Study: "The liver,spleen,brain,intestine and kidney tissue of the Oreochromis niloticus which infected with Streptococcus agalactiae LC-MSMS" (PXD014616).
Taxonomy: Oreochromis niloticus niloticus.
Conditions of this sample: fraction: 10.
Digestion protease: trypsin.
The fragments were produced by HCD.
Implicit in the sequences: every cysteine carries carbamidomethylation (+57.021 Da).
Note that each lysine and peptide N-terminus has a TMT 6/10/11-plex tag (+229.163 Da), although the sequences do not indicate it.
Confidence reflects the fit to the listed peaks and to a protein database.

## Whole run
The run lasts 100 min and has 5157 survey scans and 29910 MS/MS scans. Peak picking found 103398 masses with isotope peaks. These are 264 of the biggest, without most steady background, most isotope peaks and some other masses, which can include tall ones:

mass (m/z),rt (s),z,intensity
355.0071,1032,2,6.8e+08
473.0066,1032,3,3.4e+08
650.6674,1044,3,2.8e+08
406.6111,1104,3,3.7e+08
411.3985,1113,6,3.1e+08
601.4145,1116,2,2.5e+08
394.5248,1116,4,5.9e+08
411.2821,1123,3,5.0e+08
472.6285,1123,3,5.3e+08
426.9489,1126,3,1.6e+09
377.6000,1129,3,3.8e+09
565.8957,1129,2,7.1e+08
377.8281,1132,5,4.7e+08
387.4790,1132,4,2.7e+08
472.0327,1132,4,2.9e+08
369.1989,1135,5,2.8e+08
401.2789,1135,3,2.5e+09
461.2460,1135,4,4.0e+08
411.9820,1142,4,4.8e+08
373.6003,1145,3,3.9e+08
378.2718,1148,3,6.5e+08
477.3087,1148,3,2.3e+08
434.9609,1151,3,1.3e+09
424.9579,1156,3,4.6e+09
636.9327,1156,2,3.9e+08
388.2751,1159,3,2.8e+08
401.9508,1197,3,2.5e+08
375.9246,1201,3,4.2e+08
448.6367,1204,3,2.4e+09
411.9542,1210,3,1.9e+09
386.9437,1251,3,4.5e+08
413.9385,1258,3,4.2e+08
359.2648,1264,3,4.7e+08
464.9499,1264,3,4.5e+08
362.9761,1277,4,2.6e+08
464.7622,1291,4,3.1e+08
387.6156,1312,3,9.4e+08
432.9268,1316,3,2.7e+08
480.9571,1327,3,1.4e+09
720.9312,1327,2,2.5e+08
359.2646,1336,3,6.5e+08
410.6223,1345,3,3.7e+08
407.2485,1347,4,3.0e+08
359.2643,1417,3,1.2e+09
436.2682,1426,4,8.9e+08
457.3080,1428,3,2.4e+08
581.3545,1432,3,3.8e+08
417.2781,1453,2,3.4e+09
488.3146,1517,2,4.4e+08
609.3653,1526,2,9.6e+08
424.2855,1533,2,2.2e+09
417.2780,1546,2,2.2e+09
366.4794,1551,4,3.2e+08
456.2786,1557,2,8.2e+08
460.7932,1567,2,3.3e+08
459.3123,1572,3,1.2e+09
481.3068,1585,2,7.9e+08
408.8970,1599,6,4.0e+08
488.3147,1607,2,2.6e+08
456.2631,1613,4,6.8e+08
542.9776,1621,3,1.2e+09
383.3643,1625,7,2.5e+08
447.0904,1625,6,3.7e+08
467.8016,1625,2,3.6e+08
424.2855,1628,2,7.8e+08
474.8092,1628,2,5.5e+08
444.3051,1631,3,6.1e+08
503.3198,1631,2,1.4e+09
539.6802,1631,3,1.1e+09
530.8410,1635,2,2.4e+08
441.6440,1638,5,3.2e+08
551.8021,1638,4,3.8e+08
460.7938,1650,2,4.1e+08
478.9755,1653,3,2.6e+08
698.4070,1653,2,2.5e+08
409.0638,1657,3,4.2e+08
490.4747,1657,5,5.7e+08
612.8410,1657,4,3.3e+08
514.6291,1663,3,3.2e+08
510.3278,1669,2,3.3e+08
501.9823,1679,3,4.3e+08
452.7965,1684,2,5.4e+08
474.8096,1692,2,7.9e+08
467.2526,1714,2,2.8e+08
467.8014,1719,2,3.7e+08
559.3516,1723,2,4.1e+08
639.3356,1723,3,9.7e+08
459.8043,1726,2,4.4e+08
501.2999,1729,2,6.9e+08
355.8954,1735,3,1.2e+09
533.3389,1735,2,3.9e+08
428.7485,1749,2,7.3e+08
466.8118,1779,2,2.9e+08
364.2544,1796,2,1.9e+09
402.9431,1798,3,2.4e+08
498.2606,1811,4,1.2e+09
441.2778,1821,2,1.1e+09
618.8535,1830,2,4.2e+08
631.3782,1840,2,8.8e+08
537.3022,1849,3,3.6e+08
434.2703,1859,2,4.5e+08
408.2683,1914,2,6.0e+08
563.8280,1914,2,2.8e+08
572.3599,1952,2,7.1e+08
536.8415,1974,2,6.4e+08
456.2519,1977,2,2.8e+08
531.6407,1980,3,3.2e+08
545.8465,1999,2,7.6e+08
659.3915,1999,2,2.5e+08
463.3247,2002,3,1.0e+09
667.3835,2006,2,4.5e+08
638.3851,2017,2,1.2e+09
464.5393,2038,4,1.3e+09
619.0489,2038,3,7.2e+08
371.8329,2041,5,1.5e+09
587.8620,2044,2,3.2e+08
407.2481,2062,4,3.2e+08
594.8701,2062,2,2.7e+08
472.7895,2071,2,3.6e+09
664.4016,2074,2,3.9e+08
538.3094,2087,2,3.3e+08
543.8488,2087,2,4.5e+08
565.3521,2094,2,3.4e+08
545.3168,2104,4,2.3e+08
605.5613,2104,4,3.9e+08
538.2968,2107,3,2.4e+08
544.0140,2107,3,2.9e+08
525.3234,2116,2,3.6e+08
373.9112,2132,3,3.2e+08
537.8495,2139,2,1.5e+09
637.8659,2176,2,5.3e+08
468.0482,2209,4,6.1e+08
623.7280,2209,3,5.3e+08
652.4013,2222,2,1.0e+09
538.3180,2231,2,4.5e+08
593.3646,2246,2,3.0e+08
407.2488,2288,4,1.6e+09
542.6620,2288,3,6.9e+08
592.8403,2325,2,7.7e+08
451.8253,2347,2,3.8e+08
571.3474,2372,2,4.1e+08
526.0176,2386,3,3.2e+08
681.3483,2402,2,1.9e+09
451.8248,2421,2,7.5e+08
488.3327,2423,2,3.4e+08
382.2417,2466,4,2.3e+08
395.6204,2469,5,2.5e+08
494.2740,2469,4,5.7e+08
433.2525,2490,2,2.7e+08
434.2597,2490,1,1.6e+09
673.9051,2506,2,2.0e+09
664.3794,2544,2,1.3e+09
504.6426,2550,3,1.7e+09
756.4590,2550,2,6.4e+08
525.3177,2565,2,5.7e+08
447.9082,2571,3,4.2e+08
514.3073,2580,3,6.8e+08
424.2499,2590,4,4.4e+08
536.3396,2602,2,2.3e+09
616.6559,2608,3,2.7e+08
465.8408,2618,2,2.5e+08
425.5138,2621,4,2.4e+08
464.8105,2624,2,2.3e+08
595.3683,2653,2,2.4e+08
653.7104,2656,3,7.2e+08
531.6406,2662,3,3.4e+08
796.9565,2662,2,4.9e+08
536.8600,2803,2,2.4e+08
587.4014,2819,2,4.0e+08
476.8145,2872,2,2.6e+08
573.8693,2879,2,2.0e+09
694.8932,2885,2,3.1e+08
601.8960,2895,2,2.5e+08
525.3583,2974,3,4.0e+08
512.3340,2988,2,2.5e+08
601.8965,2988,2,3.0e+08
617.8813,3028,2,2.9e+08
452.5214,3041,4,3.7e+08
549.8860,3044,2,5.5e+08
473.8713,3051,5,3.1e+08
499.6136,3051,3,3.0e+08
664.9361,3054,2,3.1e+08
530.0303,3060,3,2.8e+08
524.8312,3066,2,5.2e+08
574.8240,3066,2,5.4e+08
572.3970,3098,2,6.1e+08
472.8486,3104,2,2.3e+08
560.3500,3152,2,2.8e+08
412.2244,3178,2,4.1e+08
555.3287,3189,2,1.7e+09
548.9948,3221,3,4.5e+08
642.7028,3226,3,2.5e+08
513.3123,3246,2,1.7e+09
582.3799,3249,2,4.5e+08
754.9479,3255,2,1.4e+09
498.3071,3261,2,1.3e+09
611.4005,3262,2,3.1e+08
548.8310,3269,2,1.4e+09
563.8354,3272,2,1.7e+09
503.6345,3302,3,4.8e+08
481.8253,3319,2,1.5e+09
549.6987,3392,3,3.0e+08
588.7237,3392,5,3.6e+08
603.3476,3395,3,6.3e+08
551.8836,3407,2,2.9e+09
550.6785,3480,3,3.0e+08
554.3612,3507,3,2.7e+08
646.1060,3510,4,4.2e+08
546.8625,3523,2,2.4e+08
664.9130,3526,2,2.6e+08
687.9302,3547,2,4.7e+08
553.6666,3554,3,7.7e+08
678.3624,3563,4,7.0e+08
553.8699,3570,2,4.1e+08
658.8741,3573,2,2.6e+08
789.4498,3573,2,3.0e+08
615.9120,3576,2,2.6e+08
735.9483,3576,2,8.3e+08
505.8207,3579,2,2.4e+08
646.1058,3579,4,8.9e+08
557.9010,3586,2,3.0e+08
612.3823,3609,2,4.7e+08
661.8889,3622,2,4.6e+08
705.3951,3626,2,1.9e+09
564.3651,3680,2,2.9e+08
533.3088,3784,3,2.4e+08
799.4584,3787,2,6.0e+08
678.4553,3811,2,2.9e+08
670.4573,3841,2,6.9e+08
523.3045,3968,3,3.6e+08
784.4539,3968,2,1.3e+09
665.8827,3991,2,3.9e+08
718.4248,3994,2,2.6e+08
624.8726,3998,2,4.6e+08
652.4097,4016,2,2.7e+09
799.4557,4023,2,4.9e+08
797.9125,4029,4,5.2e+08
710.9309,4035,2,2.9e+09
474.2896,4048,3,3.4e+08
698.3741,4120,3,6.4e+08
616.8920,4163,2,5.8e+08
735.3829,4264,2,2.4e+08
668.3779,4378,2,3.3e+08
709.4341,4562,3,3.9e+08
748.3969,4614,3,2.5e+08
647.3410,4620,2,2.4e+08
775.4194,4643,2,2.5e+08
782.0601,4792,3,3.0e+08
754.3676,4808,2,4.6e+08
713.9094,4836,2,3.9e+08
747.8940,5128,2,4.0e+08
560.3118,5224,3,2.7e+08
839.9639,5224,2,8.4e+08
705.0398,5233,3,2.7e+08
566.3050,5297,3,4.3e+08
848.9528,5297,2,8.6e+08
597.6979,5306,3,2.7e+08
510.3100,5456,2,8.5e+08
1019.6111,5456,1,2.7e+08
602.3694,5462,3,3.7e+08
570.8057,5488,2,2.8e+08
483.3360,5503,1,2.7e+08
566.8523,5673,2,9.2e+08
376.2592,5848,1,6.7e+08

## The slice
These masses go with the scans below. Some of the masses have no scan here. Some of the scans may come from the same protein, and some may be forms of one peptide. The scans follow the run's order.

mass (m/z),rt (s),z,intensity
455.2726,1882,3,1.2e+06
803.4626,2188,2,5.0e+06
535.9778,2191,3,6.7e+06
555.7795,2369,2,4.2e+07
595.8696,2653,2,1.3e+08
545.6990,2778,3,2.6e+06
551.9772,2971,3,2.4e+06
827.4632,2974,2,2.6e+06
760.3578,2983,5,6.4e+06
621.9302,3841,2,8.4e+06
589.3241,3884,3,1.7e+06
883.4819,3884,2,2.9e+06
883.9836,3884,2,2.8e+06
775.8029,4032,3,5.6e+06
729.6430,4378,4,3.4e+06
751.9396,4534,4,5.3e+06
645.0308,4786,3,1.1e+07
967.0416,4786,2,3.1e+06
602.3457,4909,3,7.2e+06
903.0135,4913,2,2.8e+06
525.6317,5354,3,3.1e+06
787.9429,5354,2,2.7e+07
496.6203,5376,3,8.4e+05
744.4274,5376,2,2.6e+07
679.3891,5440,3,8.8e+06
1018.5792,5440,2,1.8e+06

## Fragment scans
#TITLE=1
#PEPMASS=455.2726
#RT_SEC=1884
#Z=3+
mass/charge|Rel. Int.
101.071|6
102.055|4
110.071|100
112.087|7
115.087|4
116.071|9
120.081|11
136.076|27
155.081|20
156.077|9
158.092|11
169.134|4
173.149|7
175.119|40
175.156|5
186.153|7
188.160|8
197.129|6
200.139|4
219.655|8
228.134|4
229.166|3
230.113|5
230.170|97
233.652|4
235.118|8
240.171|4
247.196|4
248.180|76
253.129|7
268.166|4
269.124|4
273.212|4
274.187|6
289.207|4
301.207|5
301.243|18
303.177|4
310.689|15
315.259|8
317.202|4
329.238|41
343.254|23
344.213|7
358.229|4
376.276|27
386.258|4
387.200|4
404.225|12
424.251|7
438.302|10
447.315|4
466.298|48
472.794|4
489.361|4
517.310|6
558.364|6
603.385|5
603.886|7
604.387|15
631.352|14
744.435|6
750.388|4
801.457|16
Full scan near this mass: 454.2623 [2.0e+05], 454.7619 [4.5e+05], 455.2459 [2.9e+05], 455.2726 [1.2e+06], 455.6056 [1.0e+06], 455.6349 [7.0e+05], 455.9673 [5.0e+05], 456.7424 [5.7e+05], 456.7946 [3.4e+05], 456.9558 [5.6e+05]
Candidates, best first:
1) VHPGLNITQR	0.99
Protein: Geranylgeranyl transferase type-1 subunit beta (PGGT1B, A0A669BQ99)
Peak assignments: 101.071 (Q immonium) | 110.071 (H immonium) | 112.087 (R-NH3 immonium) | 155.081 (int PG) | 158.092 (y1-NH3) | 175.119 (y1) | 200.139 (int LN-CO) | 228.134 (int LN) | 230.113 (int TQ) | 230.170 (whole tag) | 233.652 (b2^2) | 235.118 (int HP) | 268.166 (int PGL) | 301.243 (a1) | 303.177 (y2) | 310.689 (b4^2) | 329.238 (b1) | 358.229 (b5-H2O^2) | 387.200 (y3-NH3) | 404.225 (y3) | 424.251 (b6^2) | 438.302 (a2) | 466.298 (b2) | 517.310 (y4) | 631.352 (y5) | 744.435 (y6) | 801.457 (y7)

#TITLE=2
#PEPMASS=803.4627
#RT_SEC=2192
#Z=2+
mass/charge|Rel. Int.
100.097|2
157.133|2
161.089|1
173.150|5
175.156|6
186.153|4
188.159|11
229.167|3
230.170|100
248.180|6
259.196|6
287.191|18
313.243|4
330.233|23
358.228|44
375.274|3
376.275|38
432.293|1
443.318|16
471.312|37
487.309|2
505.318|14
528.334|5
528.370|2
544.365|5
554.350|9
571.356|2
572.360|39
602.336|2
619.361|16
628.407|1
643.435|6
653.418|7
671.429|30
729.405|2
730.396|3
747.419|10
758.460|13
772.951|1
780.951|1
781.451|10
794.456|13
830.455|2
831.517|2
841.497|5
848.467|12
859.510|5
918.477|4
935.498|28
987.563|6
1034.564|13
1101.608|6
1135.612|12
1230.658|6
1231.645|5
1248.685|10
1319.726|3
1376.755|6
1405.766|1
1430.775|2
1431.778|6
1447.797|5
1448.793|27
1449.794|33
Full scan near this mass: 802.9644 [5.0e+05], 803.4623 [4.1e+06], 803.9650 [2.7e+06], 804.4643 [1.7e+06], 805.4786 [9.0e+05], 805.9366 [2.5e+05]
Candidates, best first:
1) GALTVSTQNEK	0.99
Protein: Ependymin (LOC100699761, A0A669EJV8)
Peak assignments: 230.170 (whole tag) | 259.196 (a1) | 287.191 (b1) | 330.233 (a2) | 358.228 (b2) | 376.275 (y1) | 443.318 (a3) | 471.312 (b3) | 487.309 (y2-H2O) | 505.318 (y2) | 544.365 (a4) | 554.350 (b4-H2O) | 572.360 (b4) | 602.336 (y3-NH3) | 619.361 (y3) | 643.435 (a5) | 653.418 (b5-H2O) | 671.429 (b5) | 729.405 (y4-H2O) | 730.396 (y4-NH3) | 747.419 (y4) | 758.460 (b6) | 794.456 (prec-H2O^2) | 830.455 (y5-H2O) | 831.517 (a7) | 841.497 (b7-H2O) | 848.467 (y5) | 859.510 (b7) | 918.477 (y6-NH3) | 935.498 (y6) | 987.563 (b8) | 1034.564 (y7) | 1101.608 (b9) | 1135.612 (y8) | 1230.658 (b10) | 1319.726 (y10)

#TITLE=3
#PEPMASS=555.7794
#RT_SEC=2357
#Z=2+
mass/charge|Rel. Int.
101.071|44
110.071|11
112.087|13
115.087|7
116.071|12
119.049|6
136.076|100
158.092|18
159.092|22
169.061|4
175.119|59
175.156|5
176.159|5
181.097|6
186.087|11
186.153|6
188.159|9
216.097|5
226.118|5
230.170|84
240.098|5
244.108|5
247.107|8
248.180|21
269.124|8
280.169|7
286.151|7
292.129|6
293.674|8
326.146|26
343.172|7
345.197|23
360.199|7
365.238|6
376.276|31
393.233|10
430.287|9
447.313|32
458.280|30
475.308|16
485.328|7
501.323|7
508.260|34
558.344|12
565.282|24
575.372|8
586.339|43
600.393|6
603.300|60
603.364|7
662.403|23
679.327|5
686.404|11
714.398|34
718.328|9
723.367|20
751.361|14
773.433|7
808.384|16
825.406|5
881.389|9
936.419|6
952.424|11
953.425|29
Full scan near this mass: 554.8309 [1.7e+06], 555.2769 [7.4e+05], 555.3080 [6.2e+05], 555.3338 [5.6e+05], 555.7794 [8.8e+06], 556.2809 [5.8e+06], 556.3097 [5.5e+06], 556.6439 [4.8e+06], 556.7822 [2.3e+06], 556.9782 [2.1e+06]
Candidates, best first:
1) YDGWGQR	0.99
Protein: Ependymin (LOC100699761, A0A669EJV8)
Peak assignments: 101.071 (Q immonium) | 112.087 (R-NH3 immonium) | 136.076 (Y immonium) | 158.092 (y1-NH3) | 159.092 (W immonium) | 175.119 (y1) | 230.170 (whole tag) | 286.151 (y2-NH3) | 343.172 (y3-NH3) | 360.199 (y3) | 365.238 (a1) | 393.233 (b1) | 508.260 (b2) | 565.282 (b3) | 603.300 (y5) | 718.328 (y6) | 723.367 (a4) | 751.361 (b4) | 808.384 (b5)

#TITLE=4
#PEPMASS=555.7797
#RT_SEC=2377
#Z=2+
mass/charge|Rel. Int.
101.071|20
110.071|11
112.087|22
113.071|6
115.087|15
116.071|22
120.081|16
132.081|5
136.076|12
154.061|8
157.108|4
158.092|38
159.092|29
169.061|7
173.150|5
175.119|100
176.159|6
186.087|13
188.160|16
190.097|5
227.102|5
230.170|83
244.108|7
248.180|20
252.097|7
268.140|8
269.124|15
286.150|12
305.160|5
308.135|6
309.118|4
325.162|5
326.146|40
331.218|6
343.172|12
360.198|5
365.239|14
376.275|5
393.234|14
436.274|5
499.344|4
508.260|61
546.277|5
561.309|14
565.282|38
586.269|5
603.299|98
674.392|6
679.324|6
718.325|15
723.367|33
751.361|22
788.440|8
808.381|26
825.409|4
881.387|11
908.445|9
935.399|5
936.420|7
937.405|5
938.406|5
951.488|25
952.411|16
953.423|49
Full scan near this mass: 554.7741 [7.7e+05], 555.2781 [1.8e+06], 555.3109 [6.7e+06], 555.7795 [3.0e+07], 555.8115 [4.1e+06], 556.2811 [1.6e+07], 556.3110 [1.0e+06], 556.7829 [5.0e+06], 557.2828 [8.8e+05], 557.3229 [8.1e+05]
Same precursor as scan 3 and at about the same time. Shared peaks include that scan's b2, b3, b4, b5, y1, y3, y5 and y6.
Candidates, best first:
1) YDGWGQR	0.99
Protein: Ependymin (LOC100699761, A0A669EJV8)
Peak assignments: 101.071 (Q immonium) | 112.087 (R-NH3 immonium) | 136.076 (Y immonium) | 157.108 (y1-H2O) | 158.092 (y1-NH3) | 159.092 (W immonium) | 175.119 (y1) | 186.087 (int GQ) | 230.170 (whole tag) | 244.108 (int GW) | 286.150 (y2-NH3) | 343.172 (y3-NH3) | 360.198 (y3) | 365.239 (a1) | 393.234 (b1) | 508.260 (b2) | 546.277 (y4) | 565.282 (b3) | 586.269 (y5-NH3) | 603.299 (y5) | 718.325 (y6) | 723.367 (a4) | 751.361 (b4) | 808.381 (b5)

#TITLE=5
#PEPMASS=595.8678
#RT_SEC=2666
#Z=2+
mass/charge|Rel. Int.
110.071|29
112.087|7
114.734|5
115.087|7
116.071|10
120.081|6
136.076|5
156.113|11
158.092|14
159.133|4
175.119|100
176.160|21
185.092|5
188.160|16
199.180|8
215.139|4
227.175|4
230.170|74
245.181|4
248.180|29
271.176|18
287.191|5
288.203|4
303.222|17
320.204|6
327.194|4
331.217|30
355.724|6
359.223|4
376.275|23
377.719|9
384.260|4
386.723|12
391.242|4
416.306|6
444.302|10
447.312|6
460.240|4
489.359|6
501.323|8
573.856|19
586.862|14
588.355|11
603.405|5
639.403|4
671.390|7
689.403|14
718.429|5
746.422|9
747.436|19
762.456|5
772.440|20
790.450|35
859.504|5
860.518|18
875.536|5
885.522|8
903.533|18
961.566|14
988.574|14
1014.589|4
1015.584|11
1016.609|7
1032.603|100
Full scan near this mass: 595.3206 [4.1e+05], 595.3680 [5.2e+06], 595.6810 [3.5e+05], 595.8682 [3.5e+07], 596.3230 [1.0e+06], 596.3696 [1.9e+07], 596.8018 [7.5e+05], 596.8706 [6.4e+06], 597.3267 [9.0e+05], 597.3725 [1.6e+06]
Candidates, best first:
1) TIGSTTLIR	0.99
Protein: Fatty acid-binding protein, liver-type (fabp10a, I3KHE7)
Peak assignments: 112.087 (R-NH3 immonium) | 158.092 (y1-NH3) | 175.119 (y1) | 199.180 (int LI-CO) | 215.139 (int TL) | 227.175 (int LI) | 230.170 (whole tag) | 271.176 (y2-NH3) | 288.203 (y2) | 303.222 (a1) | 331.217 (b1) | 384.260 (y3-NH3) | 416.306 (a2) | 444.302 (b2) | 501.323 (b3) | 586.862 (prec-H2O^2) | 588.355 (b4) | 671.390 (b5-H2O) | 689.403 (b5) | 747.436 (y7) | 762.456 (a6) | 772.440 (b6-H2O) | 790.450 (b6) | 860.518 (y8) | 875.536 (a7) | 885.522 (b7-H2O) | 903.533 (b7) | 1016.609 (b8)

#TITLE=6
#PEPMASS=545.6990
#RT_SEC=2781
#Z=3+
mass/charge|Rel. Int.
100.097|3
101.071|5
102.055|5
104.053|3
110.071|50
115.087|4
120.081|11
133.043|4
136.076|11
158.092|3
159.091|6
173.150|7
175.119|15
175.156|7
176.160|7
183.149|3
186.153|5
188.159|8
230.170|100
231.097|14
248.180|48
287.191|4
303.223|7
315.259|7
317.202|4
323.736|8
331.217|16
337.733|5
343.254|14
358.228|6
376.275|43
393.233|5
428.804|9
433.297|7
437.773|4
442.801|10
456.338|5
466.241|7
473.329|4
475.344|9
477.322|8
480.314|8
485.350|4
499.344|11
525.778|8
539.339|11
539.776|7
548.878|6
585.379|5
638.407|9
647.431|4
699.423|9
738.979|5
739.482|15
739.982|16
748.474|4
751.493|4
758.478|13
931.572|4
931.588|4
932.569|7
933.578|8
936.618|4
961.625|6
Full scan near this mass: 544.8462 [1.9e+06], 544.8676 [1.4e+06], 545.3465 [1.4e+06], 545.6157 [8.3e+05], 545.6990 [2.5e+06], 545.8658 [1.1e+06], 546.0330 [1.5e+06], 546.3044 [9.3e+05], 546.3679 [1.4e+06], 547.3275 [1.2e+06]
Candidates, best first:
1) SKPLIVYK	0.99
Protein: Scinderin (SCIN, A0A669DM73)
Peak assignments: 136.076 (Y immonium) | 230.170 (whole tag) | 317.202 (b1) | 337.733 (b2^2) | 376.275 (y1) | 442.801 (b4^2) | 499.344 (b5^2) | 539.339 (y2) | 548.878 (b6^2) | 638.407 (y3) | 751.493 (y4) | 961.625 (y6)

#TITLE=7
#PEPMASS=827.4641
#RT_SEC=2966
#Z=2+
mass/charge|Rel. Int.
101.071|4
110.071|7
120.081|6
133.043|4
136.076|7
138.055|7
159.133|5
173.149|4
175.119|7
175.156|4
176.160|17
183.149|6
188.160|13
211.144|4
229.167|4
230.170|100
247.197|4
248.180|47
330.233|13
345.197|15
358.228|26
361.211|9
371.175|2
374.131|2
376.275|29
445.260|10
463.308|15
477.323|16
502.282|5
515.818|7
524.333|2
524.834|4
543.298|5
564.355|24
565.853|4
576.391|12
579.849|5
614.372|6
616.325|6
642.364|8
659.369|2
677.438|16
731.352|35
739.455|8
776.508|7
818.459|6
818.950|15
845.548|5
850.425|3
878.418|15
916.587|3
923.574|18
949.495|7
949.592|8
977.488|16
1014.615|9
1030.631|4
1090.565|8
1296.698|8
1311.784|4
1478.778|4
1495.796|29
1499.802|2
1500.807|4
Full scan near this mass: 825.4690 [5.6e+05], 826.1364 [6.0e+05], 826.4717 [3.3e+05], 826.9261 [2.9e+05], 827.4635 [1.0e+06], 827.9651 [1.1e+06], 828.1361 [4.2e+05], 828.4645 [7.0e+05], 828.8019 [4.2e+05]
Candidates, best first:
1) QSGNDFVITSK	0.99
Protein: Fatty acid-binding protein, liver-type (fabp10a, I3KHE7)
Peak assignments: 101.071 (Q immonium) | 120.081 (F immonium) | 230.170 (whole tag) | 330.233 (a1) | 358.228 (b1) | 374.131 (int SGND) | 376.275 (y1) | 445.260 (b2) | 463.308 (y2) | 502.282 (b3) | 564.355 (y3) | 616.325 (b4) | 677.438 (y4) | 731.352 (b5) | 776.508 (y5) | 818.459 (prec-H2O^2) | 818.950 (prec-NH3^2) | 850.425 (a6) | 878.418 (b6) | 923.574 (y6) | 949.495 (a7) | 977.488 (b7) | 1090.565 (b8) | 1296.698 (y10)

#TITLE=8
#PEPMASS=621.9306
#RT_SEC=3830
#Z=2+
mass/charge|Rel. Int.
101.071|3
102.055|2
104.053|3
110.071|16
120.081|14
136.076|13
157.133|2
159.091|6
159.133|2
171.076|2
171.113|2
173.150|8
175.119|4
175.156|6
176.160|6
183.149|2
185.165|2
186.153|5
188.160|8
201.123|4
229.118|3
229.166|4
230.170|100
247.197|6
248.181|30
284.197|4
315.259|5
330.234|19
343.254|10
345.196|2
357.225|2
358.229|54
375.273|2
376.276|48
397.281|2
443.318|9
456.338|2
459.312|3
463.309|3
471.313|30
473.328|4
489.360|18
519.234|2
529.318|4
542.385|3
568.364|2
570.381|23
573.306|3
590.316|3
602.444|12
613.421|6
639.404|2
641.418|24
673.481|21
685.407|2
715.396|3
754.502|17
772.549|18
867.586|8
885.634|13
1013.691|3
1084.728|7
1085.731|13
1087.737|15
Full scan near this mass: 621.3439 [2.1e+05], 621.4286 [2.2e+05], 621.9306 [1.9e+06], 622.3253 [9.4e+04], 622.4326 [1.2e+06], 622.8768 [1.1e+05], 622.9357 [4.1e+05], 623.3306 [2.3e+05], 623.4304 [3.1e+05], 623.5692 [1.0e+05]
Candidates, best first:
1) QIVALLK	0.80
2) other	0.20
Protein: Glutaredoxin 3 (GLRX3, I3KYF2), if the peptide is right
Peak assignments: 101.071 (Q immonium) | 171.113 (int VA) | 230.170 (whole tag) | 284.197 (int IVA) | 330.234 (a1) | 358.229 (b1) | 376.276 (y1) | 397.281 (int IVAL) | 443.318 (y6^2) | 471.313 (b2) | 489.360 (y2) | 542.385 (a3) | 570.381 (b3) | 602.444 (y3) | 613.421 (prec-NH3^2) | 641.418 (b4) | 673.481 (y4) | 754.502 (b5) | 772.549 (y5) | 867.586 (b6) | 885.634 (y6)

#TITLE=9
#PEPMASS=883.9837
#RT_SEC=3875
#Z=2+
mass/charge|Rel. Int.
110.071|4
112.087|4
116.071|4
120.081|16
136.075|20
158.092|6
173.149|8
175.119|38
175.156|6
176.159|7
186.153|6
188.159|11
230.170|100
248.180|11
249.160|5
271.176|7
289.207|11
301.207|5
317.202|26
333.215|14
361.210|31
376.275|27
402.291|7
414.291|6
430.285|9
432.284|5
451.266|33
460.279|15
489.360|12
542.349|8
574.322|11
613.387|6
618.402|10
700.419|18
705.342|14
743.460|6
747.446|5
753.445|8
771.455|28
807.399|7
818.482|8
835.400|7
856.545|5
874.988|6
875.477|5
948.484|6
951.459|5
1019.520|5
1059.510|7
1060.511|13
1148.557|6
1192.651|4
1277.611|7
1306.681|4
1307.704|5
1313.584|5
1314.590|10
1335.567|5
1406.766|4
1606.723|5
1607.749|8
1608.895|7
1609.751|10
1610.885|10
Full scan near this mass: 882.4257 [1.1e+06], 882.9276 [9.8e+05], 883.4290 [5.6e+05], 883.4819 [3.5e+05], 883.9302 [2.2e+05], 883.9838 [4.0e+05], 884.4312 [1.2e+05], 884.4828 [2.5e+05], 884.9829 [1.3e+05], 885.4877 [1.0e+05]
Candidates, best first:
1) MVNTCLAEELK selected as M+1	0.99
Protein: BolA family member 2B (BOLA2B, A0A669AZ89)
Peak assignments: 230.170 (whole tag) | 333.215 (a1) | 361.210 (b1) | 376.275 (y1) | 432.284 (a2) | 460.279 (b2) | 489.360 (y2) | 574.322 (b3) | 618.402 (y3) | 747.446 (y4) | 807.399 (a5) | 818.482 (y5) | 835.400 (b5) | 948.484 (b6) | 1019.520 (b7) | 1148.557 (b8) | 1192.651 (y8) | 1277.611 (b9) | 1306.681 (y9)

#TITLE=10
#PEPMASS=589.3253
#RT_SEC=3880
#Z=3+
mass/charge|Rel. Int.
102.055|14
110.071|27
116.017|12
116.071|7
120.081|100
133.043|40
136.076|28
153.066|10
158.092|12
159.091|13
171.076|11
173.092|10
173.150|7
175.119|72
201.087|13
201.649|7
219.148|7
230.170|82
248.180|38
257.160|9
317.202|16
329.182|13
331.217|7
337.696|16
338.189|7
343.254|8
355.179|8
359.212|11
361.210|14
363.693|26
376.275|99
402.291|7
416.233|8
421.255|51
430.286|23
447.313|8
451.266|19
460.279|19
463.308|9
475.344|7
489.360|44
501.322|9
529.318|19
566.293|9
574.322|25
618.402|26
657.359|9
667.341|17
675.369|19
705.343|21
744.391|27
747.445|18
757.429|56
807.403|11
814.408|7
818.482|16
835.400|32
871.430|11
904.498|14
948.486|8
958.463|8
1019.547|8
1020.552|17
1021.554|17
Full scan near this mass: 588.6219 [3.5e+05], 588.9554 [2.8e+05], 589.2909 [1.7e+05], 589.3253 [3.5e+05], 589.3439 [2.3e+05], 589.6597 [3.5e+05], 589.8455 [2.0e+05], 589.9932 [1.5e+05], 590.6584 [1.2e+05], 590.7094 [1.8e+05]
Candidates, best first:
1) MVNTCLAEELK	0.99
Protein: BolA family member 2B (BOLA2B, A0A669AZ89)
Peak assignments: 102.055 (E immonium) | 133.043 (C(cam) immonium) | 230.170 (whole tag) | 361.210 (b1) | 376.275 (y1) | 460.279 (b2) | 489.360 (y2) | 574.322 (b3) | 618.402 (y3) | 657.359 (b4-H2O) | 675.369 (b4) | 747.445 (y4) | 807.403 (a5) | 818.482 (y5) | 835.400 (b5) | 948.486 (b6)

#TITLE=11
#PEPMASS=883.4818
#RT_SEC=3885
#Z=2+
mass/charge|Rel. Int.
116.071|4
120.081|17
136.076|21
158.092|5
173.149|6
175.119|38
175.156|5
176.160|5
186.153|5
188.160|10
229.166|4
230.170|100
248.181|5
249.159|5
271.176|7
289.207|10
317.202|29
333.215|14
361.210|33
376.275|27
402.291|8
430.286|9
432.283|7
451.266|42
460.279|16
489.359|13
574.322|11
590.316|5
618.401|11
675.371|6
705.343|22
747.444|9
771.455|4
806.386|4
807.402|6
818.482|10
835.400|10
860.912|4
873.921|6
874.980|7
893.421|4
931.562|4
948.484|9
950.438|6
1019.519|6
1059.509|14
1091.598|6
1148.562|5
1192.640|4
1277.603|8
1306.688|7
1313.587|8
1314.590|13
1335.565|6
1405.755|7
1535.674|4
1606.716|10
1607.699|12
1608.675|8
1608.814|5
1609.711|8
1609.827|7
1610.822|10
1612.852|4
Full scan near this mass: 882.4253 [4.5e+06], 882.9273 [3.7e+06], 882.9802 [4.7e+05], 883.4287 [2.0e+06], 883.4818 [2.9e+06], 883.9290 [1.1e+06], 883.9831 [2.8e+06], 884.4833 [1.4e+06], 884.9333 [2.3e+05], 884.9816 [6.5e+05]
Same neutral mass as scan 10, at another charge and at about the same time. Recurring here: that scan's b4, b5, b6, y1, y2, y3, y4 and y5.
Candidates, best first:
1) MVNTCLAEELK	0.99
Protein: BolA family member 2B (BOLA2B, A0A669AZ89)
Peak assignments: 230.170 (whole tag) | 333.215 (a1) | 361.210 (b1) | 376.275 (y1) | 432.283 (a2) | 460.279 (b2) | 489.359 (y2) | 574.322 (b3) | 618.401 (y3) | 675.371 (b4) | 747.444 (y4) | 807.402 (a5) | 818.482 (y5) | 835.400 (b5) | 931.562 (y6) | 948.484 (b6) | 1019.519 (b7) | 1091.598 (y7) | 1148.562 (b8) | 1192.640 (y8) | 1277.603 (b9) | 1306.688 (y9) | 1405.755 (y10)

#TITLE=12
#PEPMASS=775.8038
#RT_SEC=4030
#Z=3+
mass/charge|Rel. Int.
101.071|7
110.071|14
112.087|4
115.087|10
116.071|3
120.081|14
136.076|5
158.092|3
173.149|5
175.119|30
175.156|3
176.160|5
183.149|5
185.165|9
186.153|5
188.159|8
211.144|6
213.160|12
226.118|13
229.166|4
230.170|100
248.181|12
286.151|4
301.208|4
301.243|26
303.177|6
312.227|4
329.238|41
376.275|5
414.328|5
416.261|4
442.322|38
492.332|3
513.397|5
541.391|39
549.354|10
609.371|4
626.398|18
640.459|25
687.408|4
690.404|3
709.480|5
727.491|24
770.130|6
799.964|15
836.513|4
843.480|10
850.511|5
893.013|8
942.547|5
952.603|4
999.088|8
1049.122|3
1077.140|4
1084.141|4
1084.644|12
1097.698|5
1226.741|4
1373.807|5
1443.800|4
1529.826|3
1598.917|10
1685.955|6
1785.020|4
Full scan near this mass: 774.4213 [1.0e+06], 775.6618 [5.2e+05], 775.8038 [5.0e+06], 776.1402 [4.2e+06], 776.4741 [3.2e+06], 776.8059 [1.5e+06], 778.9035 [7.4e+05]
Candidates, best first:
1) VLVVSPQFENKPLLQR	0.99
Protein: BolA family member 2B (BOLA2B, A0A669AZ89)
Peak assignments: 101.071 (Q immonium) | 112.087 (R-NH3 immonium) | 120.081 (F immonium) | 158.092 (y1-NH3) | 175.119 (y1) | 183.149 (int PL-CO) | 185.165 (int LV-CO) | 211.144 (int PL) | 213.160 (int LV) | 226.118 (int PQ) | 230.170 (whole tag) | 286.151 (y2-NH3) | 301.243 (a1) | 303.177 (y2) | 312.227 (int LVV) | 329.238 (b1) | 414.328 (a2) | 416.261 (y3) | 442.322 (b2) | 492.332 (y6^2) | 513.397 (a3) | 541.391 (b3) | 549.354 (y7^2) | 609.371 (y5-NH3) | 626.398 (y5) | 640.459 (b4) | 687.408 (y9^2) | 709.480 (b5-H2O) | 727.491 (b5) | 770.130 (prec-NH3^3) | 799.964 (y11^2) | 843.480 (y12^2) | 850.511 (b11^2) | 893.013 (y13^2) | 942.547 (y14^2) | 952.603 (b7) | 999.088 (y15^2) | 1097.698 (y7) | 1226.741 (y8) | 1373.807 (y9) | 1598.917 (y11) | 1685.955 (y12) | 1785.020 (y13)

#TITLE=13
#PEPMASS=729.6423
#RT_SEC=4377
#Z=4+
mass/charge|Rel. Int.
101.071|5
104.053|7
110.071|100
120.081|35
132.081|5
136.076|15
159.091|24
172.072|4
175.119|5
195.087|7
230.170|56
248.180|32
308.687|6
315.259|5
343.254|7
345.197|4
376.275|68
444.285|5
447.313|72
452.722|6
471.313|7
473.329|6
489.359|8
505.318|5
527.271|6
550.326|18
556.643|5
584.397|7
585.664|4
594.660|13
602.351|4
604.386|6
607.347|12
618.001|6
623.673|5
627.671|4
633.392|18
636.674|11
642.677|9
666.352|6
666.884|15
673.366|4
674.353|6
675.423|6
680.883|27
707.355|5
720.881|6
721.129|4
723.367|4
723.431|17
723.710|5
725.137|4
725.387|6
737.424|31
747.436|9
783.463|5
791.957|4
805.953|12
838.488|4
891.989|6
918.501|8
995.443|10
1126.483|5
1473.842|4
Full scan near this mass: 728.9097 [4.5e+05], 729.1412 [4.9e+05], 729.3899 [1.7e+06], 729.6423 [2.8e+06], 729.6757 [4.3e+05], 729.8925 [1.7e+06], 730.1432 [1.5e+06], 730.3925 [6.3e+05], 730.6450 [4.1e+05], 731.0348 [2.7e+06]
Candidates, best first: no peptide assigned

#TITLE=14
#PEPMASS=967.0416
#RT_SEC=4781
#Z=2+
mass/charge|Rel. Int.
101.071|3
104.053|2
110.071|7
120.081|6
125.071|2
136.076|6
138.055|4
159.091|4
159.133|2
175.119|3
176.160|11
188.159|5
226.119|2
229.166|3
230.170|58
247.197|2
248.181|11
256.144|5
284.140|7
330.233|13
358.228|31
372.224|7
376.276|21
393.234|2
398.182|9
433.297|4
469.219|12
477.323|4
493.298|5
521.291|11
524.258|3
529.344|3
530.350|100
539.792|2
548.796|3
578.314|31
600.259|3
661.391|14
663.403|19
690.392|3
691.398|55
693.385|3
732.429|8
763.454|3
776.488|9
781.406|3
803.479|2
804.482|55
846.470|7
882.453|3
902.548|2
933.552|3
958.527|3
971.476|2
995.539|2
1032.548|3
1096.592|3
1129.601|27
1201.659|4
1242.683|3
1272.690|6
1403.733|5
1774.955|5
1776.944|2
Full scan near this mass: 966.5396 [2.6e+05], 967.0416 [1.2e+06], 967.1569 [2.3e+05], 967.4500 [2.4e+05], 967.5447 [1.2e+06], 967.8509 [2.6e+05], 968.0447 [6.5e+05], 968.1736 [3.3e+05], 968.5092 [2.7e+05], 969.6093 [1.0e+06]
Candidates, best first:
1) QYGLLPWNAMPGK	0.99
Protein: Proteolipid protein 1b (PLP1, A0A669CFJ2)
Peak assignments: 101.071 (Q immonium) | 104.053 (M immonium) | 136.076 (Y immonium) | 159.091 (W immonium) | 230.170 (whole tag) | 256.144 (int PW-CO) | 284.140 (int PW) | 330.233 (a1) | 358.228 (b1) | 376.276 (y1) | 398.182 (int PWN) | 433.297 (y2) | 469.219 (int PWNA) | 493.298 (a2) | 521.291 (b2) | 530.350 (y3) | 578.314 (b3) | 600.259 (int PWNAM) | 661.391 (y4) | 663.403 (a4) | 691.398 (b4) | 732.429 (y5) | 776.488 (a5) | 804.482 (b5) | 846.470 (y6) | 958.527 (prec-NH3^2) | 1032.548 (y7) | 1129.601 (y8) | 1201.659 (b8) | 1242.683 (y9) | 1272.690 (b9) | 1403.733 (b10)

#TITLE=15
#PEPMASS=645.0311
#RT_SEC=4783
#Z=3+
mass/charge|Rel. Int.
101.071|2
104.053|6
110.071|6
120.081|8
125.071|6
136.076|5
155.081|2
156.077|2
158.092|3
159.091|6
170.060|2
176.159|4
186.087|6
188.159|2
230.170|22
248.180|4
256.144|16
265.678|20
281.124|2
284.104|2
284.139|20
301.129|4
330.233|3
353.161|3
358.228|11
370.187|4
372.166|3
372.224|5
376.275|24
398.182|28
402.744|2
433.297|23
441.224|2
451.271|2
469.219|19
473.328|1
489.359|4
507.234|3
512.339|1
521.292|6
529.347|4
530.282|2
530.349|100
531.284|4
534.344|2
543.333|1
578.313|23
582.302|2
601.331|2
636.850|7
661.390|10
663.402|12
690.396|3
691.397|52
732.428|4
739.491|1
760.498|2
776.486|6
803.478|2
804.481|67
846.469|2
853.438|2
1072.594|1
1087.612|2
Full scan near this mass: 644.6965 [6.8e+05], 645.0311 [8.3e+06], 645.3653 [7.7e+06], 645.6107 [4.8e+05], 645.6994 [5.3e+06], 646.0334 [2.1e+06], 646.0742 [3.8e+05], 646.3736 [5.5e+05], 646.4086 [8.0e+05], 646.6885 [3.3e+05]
Same neutral mass as scan 14, at another charge and at about the same time. Shared peaks include that scan's b4, b5, y1, y2, y3, y4, y5 and y6.
Candidates, best first:
1) QYGLLPWNAMPGK	0.99
Protein: Proteolipid protein 1b (PLP1, A0A669CFJ2)
Peak assignments: 101.071 (Q immonium) | 104.053 (M immonium) | 136.076 (Y immonium) | 155.081 (int PG) | 158.092 (int NA-CO) | 159.091 (W immonium) | 186.087 (int NA) | 230.170 (whole tag) | 256.144 (int PW-CO) | 265.678 (y3^2) | 284.139 (int PW) | 301.129 (int WN) | 330.233 (a1) | 358.228 (b1) | 372.166 (int WNA) | 376.275 (y1) | 398.182 (int PWN) | 433.297 (y2) | 469.219 (int PWNA) | 512.339 (y3-H2O) | 521.292 (b2) | 530.349 (y3) | 578.313 (b3) | 661.390 (y4) | 663.402 (a4) | 691.397 (b4) | 732.428 (y5) | 776.486 (a5) | 804.481 (b5) | 846.469 (y6) | 1087.612 (b7)

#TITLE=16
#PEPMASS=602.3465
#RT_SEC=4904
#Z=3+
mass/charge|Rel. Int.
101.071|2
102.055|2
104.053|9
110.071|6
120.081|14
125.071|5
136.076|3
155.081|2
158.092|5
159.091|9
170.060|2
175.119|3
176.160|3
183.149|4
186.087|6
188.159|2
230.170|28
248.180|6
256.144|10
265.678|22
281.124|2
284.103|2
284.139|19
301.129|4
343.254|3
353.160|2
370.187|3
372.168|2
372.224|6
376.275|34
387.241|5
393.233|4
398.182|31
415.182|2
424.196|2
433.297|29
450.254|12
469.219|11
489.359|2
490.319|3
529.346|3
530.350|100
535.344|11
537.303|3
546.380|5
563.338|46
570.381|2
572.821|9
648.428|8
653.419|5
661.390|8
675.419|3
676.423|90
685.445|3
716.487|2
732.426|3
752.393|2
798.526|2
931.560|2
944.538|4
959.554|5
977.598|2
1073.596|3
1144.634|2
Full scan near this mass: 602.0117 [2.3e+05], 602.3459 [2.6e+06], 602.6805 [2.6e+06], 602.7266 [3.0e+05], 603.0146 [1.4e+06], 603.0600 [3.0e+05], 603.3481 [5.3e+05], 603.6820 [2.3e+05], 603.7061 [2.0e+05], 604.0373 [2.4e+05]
Compared with scan 14, this peptide measures about 128.05 Da lighter. The peaks in common include scan 14's y1, y2, y3, y4 and y5. Shifted by that mass: scan 14's b2 to 393.233 (b1 here), b3 to 450.254 (b2 here), b4 to 563.338 (b3 here), b5 to 676.423 (b4 here), b8 to 1073.596 (b7 here).
Candidates, best first:
1) YGLLPWNAMPGK	0.99
Protein: Proteolipid protein 1b (PLP1, A0A669CFJ2)
Peak assignments: 104.053 (M immonium) | 136.076 (Y immonium) | 155.081 (int PG) | 158.092 (int NA-CO) | 159.091 (W immonium) | 186.087 (int NA) | 230.170 (whole tag) | 256.144 (int PW-CO) | 265.678 (y3^2) | 284.139 (int PW) | 301.129 (int WN) | 372.168 (int WNA) | 376.275 (y1) | 393.233 (b1) | 398.182 (int PWN) | 433.297 (y2) | 450.254 (b2) | 469.219 (int PWNA) | 530.350 (y3) | 535.344 (a3) | 563.338 (b3) | 648.428 (a4) | 661.390 (y4) | 676.423 (b4) | 732.426 (y5) | 931.560 (a6) | 959.554 (b6) | 1073.596 (b7) | 1144.634 (b8)

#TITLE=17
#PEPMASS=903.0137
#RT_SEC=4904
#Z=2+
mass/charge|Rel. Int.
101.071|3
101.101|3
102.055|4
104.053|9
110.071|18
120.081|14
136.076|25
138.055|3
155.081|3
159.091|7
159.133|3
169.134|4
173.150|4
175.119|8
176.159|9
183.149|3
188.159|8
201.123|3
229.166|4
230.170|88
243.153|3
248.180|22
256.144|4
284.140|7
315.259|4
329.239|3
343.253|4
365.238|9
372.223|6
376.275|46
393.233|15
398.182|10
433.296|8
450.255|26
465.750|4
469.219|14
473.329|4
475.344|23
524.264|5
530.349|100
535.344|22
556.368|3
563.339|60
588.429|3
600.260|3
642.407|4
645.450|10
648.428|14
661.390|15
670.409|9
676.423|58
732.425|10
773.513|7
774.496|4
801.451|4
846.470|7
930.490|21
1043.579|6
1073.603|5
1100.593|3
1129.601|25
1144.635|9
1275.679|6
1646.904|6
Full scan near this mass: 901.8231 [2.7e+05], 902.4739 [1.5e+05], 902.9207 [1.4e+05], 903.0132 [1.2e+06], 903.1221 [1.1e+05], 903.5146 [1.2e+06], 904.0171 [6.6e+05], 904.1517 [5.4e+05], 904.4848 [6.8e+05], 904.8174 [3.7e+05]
The same neutral mass as scan 16, in a different charge state and at about the same time. Recurring here: that scan's b4, b7, b8, y1, y2, y3, y4 and y5.
Candidates, best first:
1) YGLLPWNAMPGK	0.99
Protein: Proteolipid protein 1b (PLP1, A0A669CFJ2)
Peak assignments: 104.053 (M immonium) | 136.076 (Y immonium) | 155.081 (int PG) | 159.091 (W immonium) | 230.170 (whole tag) | 256.144 (int PW-CO) | 284.140 (int PW) | 365.238 (a1) | 376.275 (y1) | 393.233 (b1) | 398.182 (int PWN) | 433.296 (y2) | 450.255 (b2) | 469.219 (int PWNA) | 530.349 (y3) | 535.344 (a3) | 563.339 (b3) | 600.260 (int PWNAM) | 648.428 (a4) | 661.390 (y4) | 676.423 (b4) | 732.425 (y5) | 846.470 (y6) | 1073.603 (b7) | 1129.601 (y8) | 1144.635 (b8) | 1275.679 (b9)

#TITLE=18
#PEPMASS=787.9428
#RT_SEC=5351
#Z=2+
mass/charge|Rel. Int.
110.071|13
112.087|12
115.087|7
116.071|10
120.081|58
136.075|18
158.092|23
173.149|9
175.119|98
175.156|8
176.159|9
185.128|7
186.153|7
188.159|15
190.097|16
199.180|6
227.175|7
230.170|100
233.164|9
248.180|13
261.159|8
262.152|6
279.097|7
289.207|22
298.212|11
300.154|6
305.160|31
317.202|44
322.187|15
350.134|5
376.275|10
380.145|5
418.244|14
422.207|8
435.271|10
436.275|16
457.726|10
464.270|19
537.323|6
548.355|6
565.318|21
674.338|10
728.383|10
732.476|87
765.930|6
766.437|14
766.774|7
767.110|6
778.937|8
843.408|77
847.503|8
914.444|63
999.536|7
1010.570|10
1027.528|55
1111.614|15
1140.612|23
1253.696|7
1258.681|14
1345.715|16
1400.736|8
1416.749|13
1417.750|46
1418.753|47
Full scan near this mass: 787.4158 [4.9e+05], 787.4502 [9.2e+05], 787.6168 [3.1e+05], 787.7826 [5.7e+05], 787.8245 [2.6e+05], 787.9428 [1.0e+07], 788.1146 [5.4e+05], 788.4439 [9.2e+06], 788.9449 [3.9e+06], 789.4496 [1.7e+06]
Candidates, best first:
1) SFTYDALLLFR	0.99
Protein: Ependymin (LOC100699761, A0A669EJV8)
Peak assignments: 112.087 (R-NH3 immonium) | 120.081 (F immonium) | 136.075 (Y immonium) | 158.092 (y1-NH3) | 175.119 (y1) | 185.128 (int AL) | 199.180 (int LL-CO) | 227.175 (int LL) | 230.170 (whole tag) | 233.164 (int LF-CO) | 261.159 (int LF) | 279.097 (int YD) | 289.207 (a1) | 298.212 (int ALL) | 300.154 (int DAL) | 305.160 (y2-NH3) | 317.202 (b1) | 322.187 (y2) | 350.134 (int YDA) | 380.145 (int TYD) | 418.244 (y3-NH3) | 435.271 (y3) | 436.275 (a2) | 464.270 (b2) | 537.323 (a3) | 548.355 (y4) | 565.318 (b3) | 728.383 (b4) | 732.476 (y6) | 778.937 (prec-H2O^2) | 843.408 (b5) | 847.503 (y7) | 914.444 (b6) | 999.536 (a7) | 1010.570 (y8) | 1027.528 (b7) | 1111.614 (y9) | 1140.612 (b8) | 1253.696 (b9) | 1258.681 (y10)

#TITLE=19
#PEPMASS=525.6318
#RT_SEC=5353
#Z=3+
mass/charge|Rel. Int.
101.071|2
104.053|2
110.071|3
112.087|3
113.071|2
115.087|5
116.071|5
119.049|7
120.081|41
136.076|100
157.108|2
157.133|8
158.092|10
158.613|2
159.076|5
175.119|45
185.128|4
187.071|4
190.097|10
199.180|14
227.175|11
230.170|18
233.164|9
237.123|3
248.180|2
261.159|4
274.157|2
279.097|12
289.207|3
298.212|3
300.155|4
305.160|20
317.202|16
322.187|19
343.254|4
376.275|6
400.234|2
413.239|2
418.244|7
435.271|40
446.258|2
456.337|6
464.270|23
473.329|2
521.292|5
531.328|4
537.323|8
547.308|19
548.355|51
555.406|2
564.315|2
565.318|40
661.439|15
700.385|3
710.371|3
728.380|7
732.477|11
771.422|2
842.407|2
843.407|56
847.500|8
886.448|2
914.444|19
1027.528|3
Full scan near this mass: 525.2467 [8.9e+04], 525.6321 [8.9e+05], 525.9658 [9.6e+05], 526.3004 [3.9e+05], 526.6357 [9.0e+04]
The same neutral mass as scan 18, in a different charge state and at about the same time. Recurring here: scan 18's b6, b7, y1, y2, y3, y4, y6 and y7.
Candidates, best first:
1) SFTYDALLLFR	0.99
Protein: Ependymin (LOC100699761, A0A669EJV8)
Peak assignments: 112.087 (R-NH3 immonium) | 120.081 (F immonium) | 136.076 (Y immonium) | 157.108 (y1-H2O) | 157.133 (int AL-CO) | 158.092 (y1-NH3) | 159.076 (int DA-CO) | 175.119 (y1) | 185.128 (int AL) | 187.071 (int DA) | 199.180 (int LL-CO) | 227.175 (int LL) | 230.170 (whole tag) | 233.164 (int LF-CO) | 261.159 (int LF) | 279.097 (int YD) | 289.207 (a1) | 298.212 (int ALL) | 300.155 (int DAL) | 305.160 (y2-NH3) | 317.202 (b1) | 322.187 (y2) | 413.239 (int DALL) | 418.244 (y3-NH3) | 435.271 (y3) | 446.258 (b2-H2O) | 464.270 (b2) | 531.328 (y4-NH3) | 537.323 (a3) | 547.308 (b3-H2O) | 548.355 (y4) | 565.318 (b3) | 661.439 (y5) | 700.385 (a4) | 710.371 (b4-H2O) | 728.380 (b4) | 732.477 (y6) | 843.407 (b5) | 847.500 (y7) | 886.448 (a6) | 914.444 (b6) | 1027.528 (b7)

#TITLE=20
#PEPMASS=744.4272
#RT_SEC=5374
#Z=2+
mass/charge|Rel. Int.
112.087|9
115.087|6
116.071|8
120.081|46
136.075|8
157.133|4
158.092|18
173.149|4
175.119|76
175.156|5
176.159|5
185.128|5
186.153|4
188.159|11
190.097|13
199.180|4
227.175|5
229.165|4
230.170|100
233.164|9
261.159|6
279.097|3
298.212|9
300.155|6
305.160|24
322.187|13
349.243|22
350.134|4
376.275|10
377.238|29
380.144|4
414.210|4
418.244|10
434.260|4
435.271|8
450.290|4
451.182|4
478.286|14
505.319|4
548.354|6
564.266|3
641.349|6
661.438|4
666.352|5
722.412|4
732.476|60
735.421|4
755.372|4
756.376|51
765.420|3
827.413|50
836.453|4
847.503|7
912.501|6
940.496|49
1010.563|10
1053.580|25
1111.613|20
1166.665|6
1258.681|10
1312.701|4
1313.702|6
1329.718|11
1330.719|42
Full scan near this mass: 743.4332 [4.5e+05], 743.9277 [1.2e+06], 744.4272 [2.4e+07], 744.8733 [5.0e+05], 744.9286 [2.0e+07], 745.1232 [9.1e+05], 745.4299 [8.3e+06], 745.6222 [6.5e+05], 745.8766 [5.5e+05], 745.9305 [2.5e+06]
Relative to scan 18, the neutral mass is about 87.03 Da lighter. Recurring here: scan 18's y1, y2, y3, y4, y6, y7, y8 and y9. Moved by the same mass: scan 18's b2 to 377.238 (b1 here), b3 to 478.286 (b2 here), b4 to 641.349 (b3 here), b5 to 756.376 (b4 here), b6 to 827.413 (b5 here).
Candidates, best first:
1) FTYDALLLFR	0.99
Protein: Ependymin (LOC100699761, A0A669EJV8)
Peak assignments: 112.087 (R-NH3 immonium) | 120.081 (F immonium) | 136.075 (Y immonium) | 157.133 (int AL-CO) | 158.092 (y1-NH3) | 175.119 (y1) | 185.128 (int AL) | 199.180 (int LL-CO) | 227.175 (int LL) | 230.170 (whole tag) | 233.164 (int LF-CO) | 261.159 (int LF) | 279.097 (int YD) | 298.212 (int ALL) | 300.155 (int DAL) | 305.160 (y2-NH3) | 322.187 (y2) | 349.243 (a1) | 350.134 (int YDA) | 377.238 (b1) | 380.144 (int TYD) | 418.244 (y3-NH3) | 435.271 (y3) | 450.290 (a2) | 451.182 (int TYDA) | 478.286 (b2) | 548.354 (y4) | 641.349 (b3) | 661.438 (y5) | 732.476 (y6) | 735.421 (prec-H2O^2) | 756.376 (b4) | 827.413 (b5) | 847.503 (y7) | 912.501 (a6) | 940.496 (b6) | 1010.563 (y8) | 1053.580 (b7) | 1111.613 (y9) | 1166.665 (b8)

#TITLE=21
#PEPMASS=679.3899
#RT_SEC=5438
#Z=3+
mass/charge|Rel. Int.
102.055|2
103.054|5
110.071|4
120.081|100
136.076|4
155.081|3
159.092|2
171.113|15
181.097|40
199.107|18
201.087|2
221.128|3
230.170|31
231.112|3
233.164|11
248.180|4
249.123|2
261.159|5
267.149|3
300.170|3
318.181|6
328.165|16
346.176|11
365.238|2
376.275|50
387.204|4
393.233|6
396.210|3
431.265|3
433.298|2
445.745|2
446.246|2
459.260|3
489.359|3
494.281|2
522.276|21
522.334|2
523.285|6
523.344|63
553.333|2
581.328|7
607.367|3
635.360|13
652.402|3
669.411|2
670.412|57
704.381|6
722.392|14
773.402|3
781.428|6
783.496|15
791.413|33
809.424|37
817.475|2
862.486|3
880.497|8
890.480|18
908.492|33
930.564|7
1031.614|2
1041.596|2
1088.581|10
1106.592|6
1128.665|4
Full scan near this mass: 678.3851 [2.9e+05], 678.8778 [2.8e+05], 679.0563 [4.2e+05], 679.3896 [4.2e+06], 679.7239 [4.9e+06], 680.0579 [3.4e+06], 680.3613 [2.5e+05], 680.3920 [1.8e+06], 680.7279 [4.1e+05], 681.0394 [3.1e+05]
Candidates, best first:
1) YEISSVPTFLFFK	0.99
Protein: Glutaredoxin 3 (GLRX3, I3KYF2)
Peak assignments: 102.055 (E immonium) | 120.081 (F immonium) | 136.076 (Y immonium) | 171.113 (int PT-CO) | 181.097 (int PT-H2O) | 199.107 (int PT) | 221.128 (int TF-CO) | 230.170 (whole tag) | 231.112 (int TF-H2O) | 233.164 (int FL-CO) | 249.123 (int TF) | 261.159 (int FL) | 328.165 (int PTF-H2O) | 346.176 (int PTF) | 365.238 (a1) | 376.275 (y1) | 393.233 (b1) | 459.260 (int PTFL) | 494.281 (a2) | 522.276 (b2) | 523.344 (y2) | 607.367 (a3) | 635.360 (b3) | 652.402 (y3-H2O) | 670.412 (y3) | 704.381 (b4-H2O) | 722.392 (b4) | 781.428 (a5) | 783.496 (y4) | 791.413 (b5-H2O) | 809.424 (b5) | 880.497 (a6) | 890.480 (b6-H2O) | 908.492 (b6) | 930.564 (y5) | 1031.614 (y6) | 1088.581 (b8-H2O) | 1106.592 (b8) | 1128.665 (y7)

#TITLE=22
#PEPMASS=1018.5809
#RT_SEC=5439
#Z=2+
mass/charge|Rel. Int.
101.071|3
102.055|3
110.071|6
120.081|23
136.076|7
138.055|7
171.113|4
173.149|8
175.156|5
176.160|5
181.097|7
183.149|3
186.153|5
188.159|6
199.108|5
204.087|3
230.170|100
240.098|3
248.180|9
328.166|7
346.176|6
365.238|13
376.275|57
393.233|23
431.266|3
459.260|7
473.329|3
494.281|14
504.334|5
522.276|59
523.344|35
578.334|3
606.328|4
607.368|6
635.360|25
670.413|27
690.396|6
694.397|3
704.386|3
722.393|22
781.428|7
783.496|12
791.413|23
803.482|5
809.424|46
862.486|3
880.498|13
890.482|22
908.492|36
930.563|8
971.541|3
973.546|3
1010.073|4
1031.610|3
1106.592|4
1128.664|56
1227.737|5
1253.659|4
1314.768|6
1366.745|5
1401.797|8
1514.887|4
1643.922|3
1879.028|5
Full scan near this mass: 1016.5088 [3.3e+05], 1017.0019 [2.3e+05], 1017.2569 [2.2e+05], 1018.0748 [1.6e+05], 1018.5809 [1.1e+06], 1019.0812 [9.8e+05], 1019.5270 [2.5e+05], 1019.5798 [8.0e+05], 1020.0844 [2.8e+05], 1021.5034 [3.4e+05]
Same neutral mass as scan 21, in a different charge state and at about the same time. Recurring here: that scan's b8, y1, y2, y3, y4, y5, y6 and y7.
Candidates, best first:
1) YEISSVPTFLFFK	0.99
Protein: Glutaredoxin 3 (GLRX3, I3KYF2)
Peak assignments: 102.055 (E immonium) | 120.081 (F immonium) | 136.076 (Y immonium) | 171.113 (int PT-CO) | 181.097 (int PT-H2O) | 199.108 (int PT) | 230.170 (whole tag) | 328.166 (int PTF-H2O) | 346.176 (int PTF) | 365.238 (a1) | 376.275 (y1) | 393.233 (b1) | 459.260 (int PTFL) | 494.281 (a2) | 522.276 (b2) | 523.344 (y2) | 606.328 (int PTFLF) | 607.368 (a3) | 635.360 (b3) | 670.413 (y3) | 694.397 (a4) | 704.386 (b4-H2O) | 722.393 (b4) | 781.428 (a5) | 783.496 (y4) | 791.413 (b5-H2O) | 809.424 (b5) | 880.498 (a6) | 890.482 (b6-H2O) | 908.492 (b6) | 930.563 (y5) | 1010.073 (prec-NH3^2) | 1031.610 (y6) | 1106.592 (b8) | 1128.664 (y7) | 1227.737 (y8) | 1253.659 (b9) | 1314.768 (y9) | 1366.745 (b10) | 1401.797 (y10) | 1514.887 (y11) | 1643.922 (y12)

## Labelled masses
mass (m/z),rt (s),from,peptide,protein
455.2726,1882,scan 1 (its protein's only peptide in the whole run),VHPGLNITQR,PGGT1B (rests on one peptide)
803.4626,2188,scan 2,GALTVSTQNEK,Ependymin (A0A669EJV8)
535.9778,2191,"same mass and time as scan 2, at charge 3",GALTVSTQNEK,Ependymin (A0A669EJV8)
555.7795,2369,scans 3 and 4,YDGWGQR,Ependymin (A0A669EJV8)
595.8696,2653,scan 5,TIGSTTLIR,fabp10a
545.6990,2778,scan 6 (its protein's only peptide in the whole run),SKPLIVYK,SCIN (rests on one peptide)
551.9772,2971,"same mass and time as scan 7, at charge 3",QSGNDFVITSK,fabp10a
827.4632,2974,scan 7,QSGNDFVITSK,fabp10a
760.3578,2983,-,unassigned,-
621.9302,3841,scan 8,QIVALLK (uncertain),"GLRX3, if the peptide is right"
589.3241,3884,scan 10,MVNTCLAEELK,BOLA2B
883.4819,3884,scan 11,MVNTCLAEELK,BOLA2B
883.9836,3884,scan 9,MVNTCLAEELK selected as M+1,BOLA2B
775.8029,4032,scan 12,VLVVSPQFENKPLLQR,BOLA2B
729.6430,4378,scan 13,unassigned,-
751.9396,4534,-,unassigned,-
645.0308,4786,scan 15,QYGLLPWNAMPGK,PLP1
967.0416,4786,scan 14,QYGLLPWNAMPGK,PLP1
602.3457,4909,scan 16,YGLLPWNAMPGK,PLP1
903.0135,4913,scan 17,YGLLPWNAMPGK,PLP1
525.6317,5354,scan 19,SFTYDALLLFR,Ependymin (A0A669EJV8)
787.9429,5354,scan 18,SFTYDALLLFR,Ependymin (A0A669EJV8)
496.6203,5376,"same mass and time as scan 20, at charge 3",FTYDALLLFR,Ependymin (A0A669EJV8)
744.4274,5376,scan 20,FTYDALLLFR,Ependymin (A0A669EJV8)
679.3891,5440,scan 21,YEISSVPTFLFFK,GLRX3
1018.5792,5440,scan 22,YEISSVPTFLFFK,GLRX3

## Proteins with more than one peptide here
- Scans 2, 3, 4, 18, 19 and 20: 4 peptides of Ependymin (LOC100699761, A0A669EJV8). These scans cover residues 30-40, 49-55 and 68-78 of its 211 residues.
- Scans 5 and 7: 2 peptides of Fatty acid-binding protein, liver-type (fabp10a, I3KHE7). These scans cover residues 43-53 and 113-121 of its 126 residues.
- Scans 9, 10, 11 and 12: 2 peptides of BolA family member 2B (BOLA2B, A0A669AZ89). These scans cover residues 63-78 and 81-91 of its 112 residues.
- Scans 14, 15, 16 and 17: 2 peptides of Proteolipid protein 1b (PLP1, A0A669CFJ2). These scans cover residues 186-198 of its 257 residues.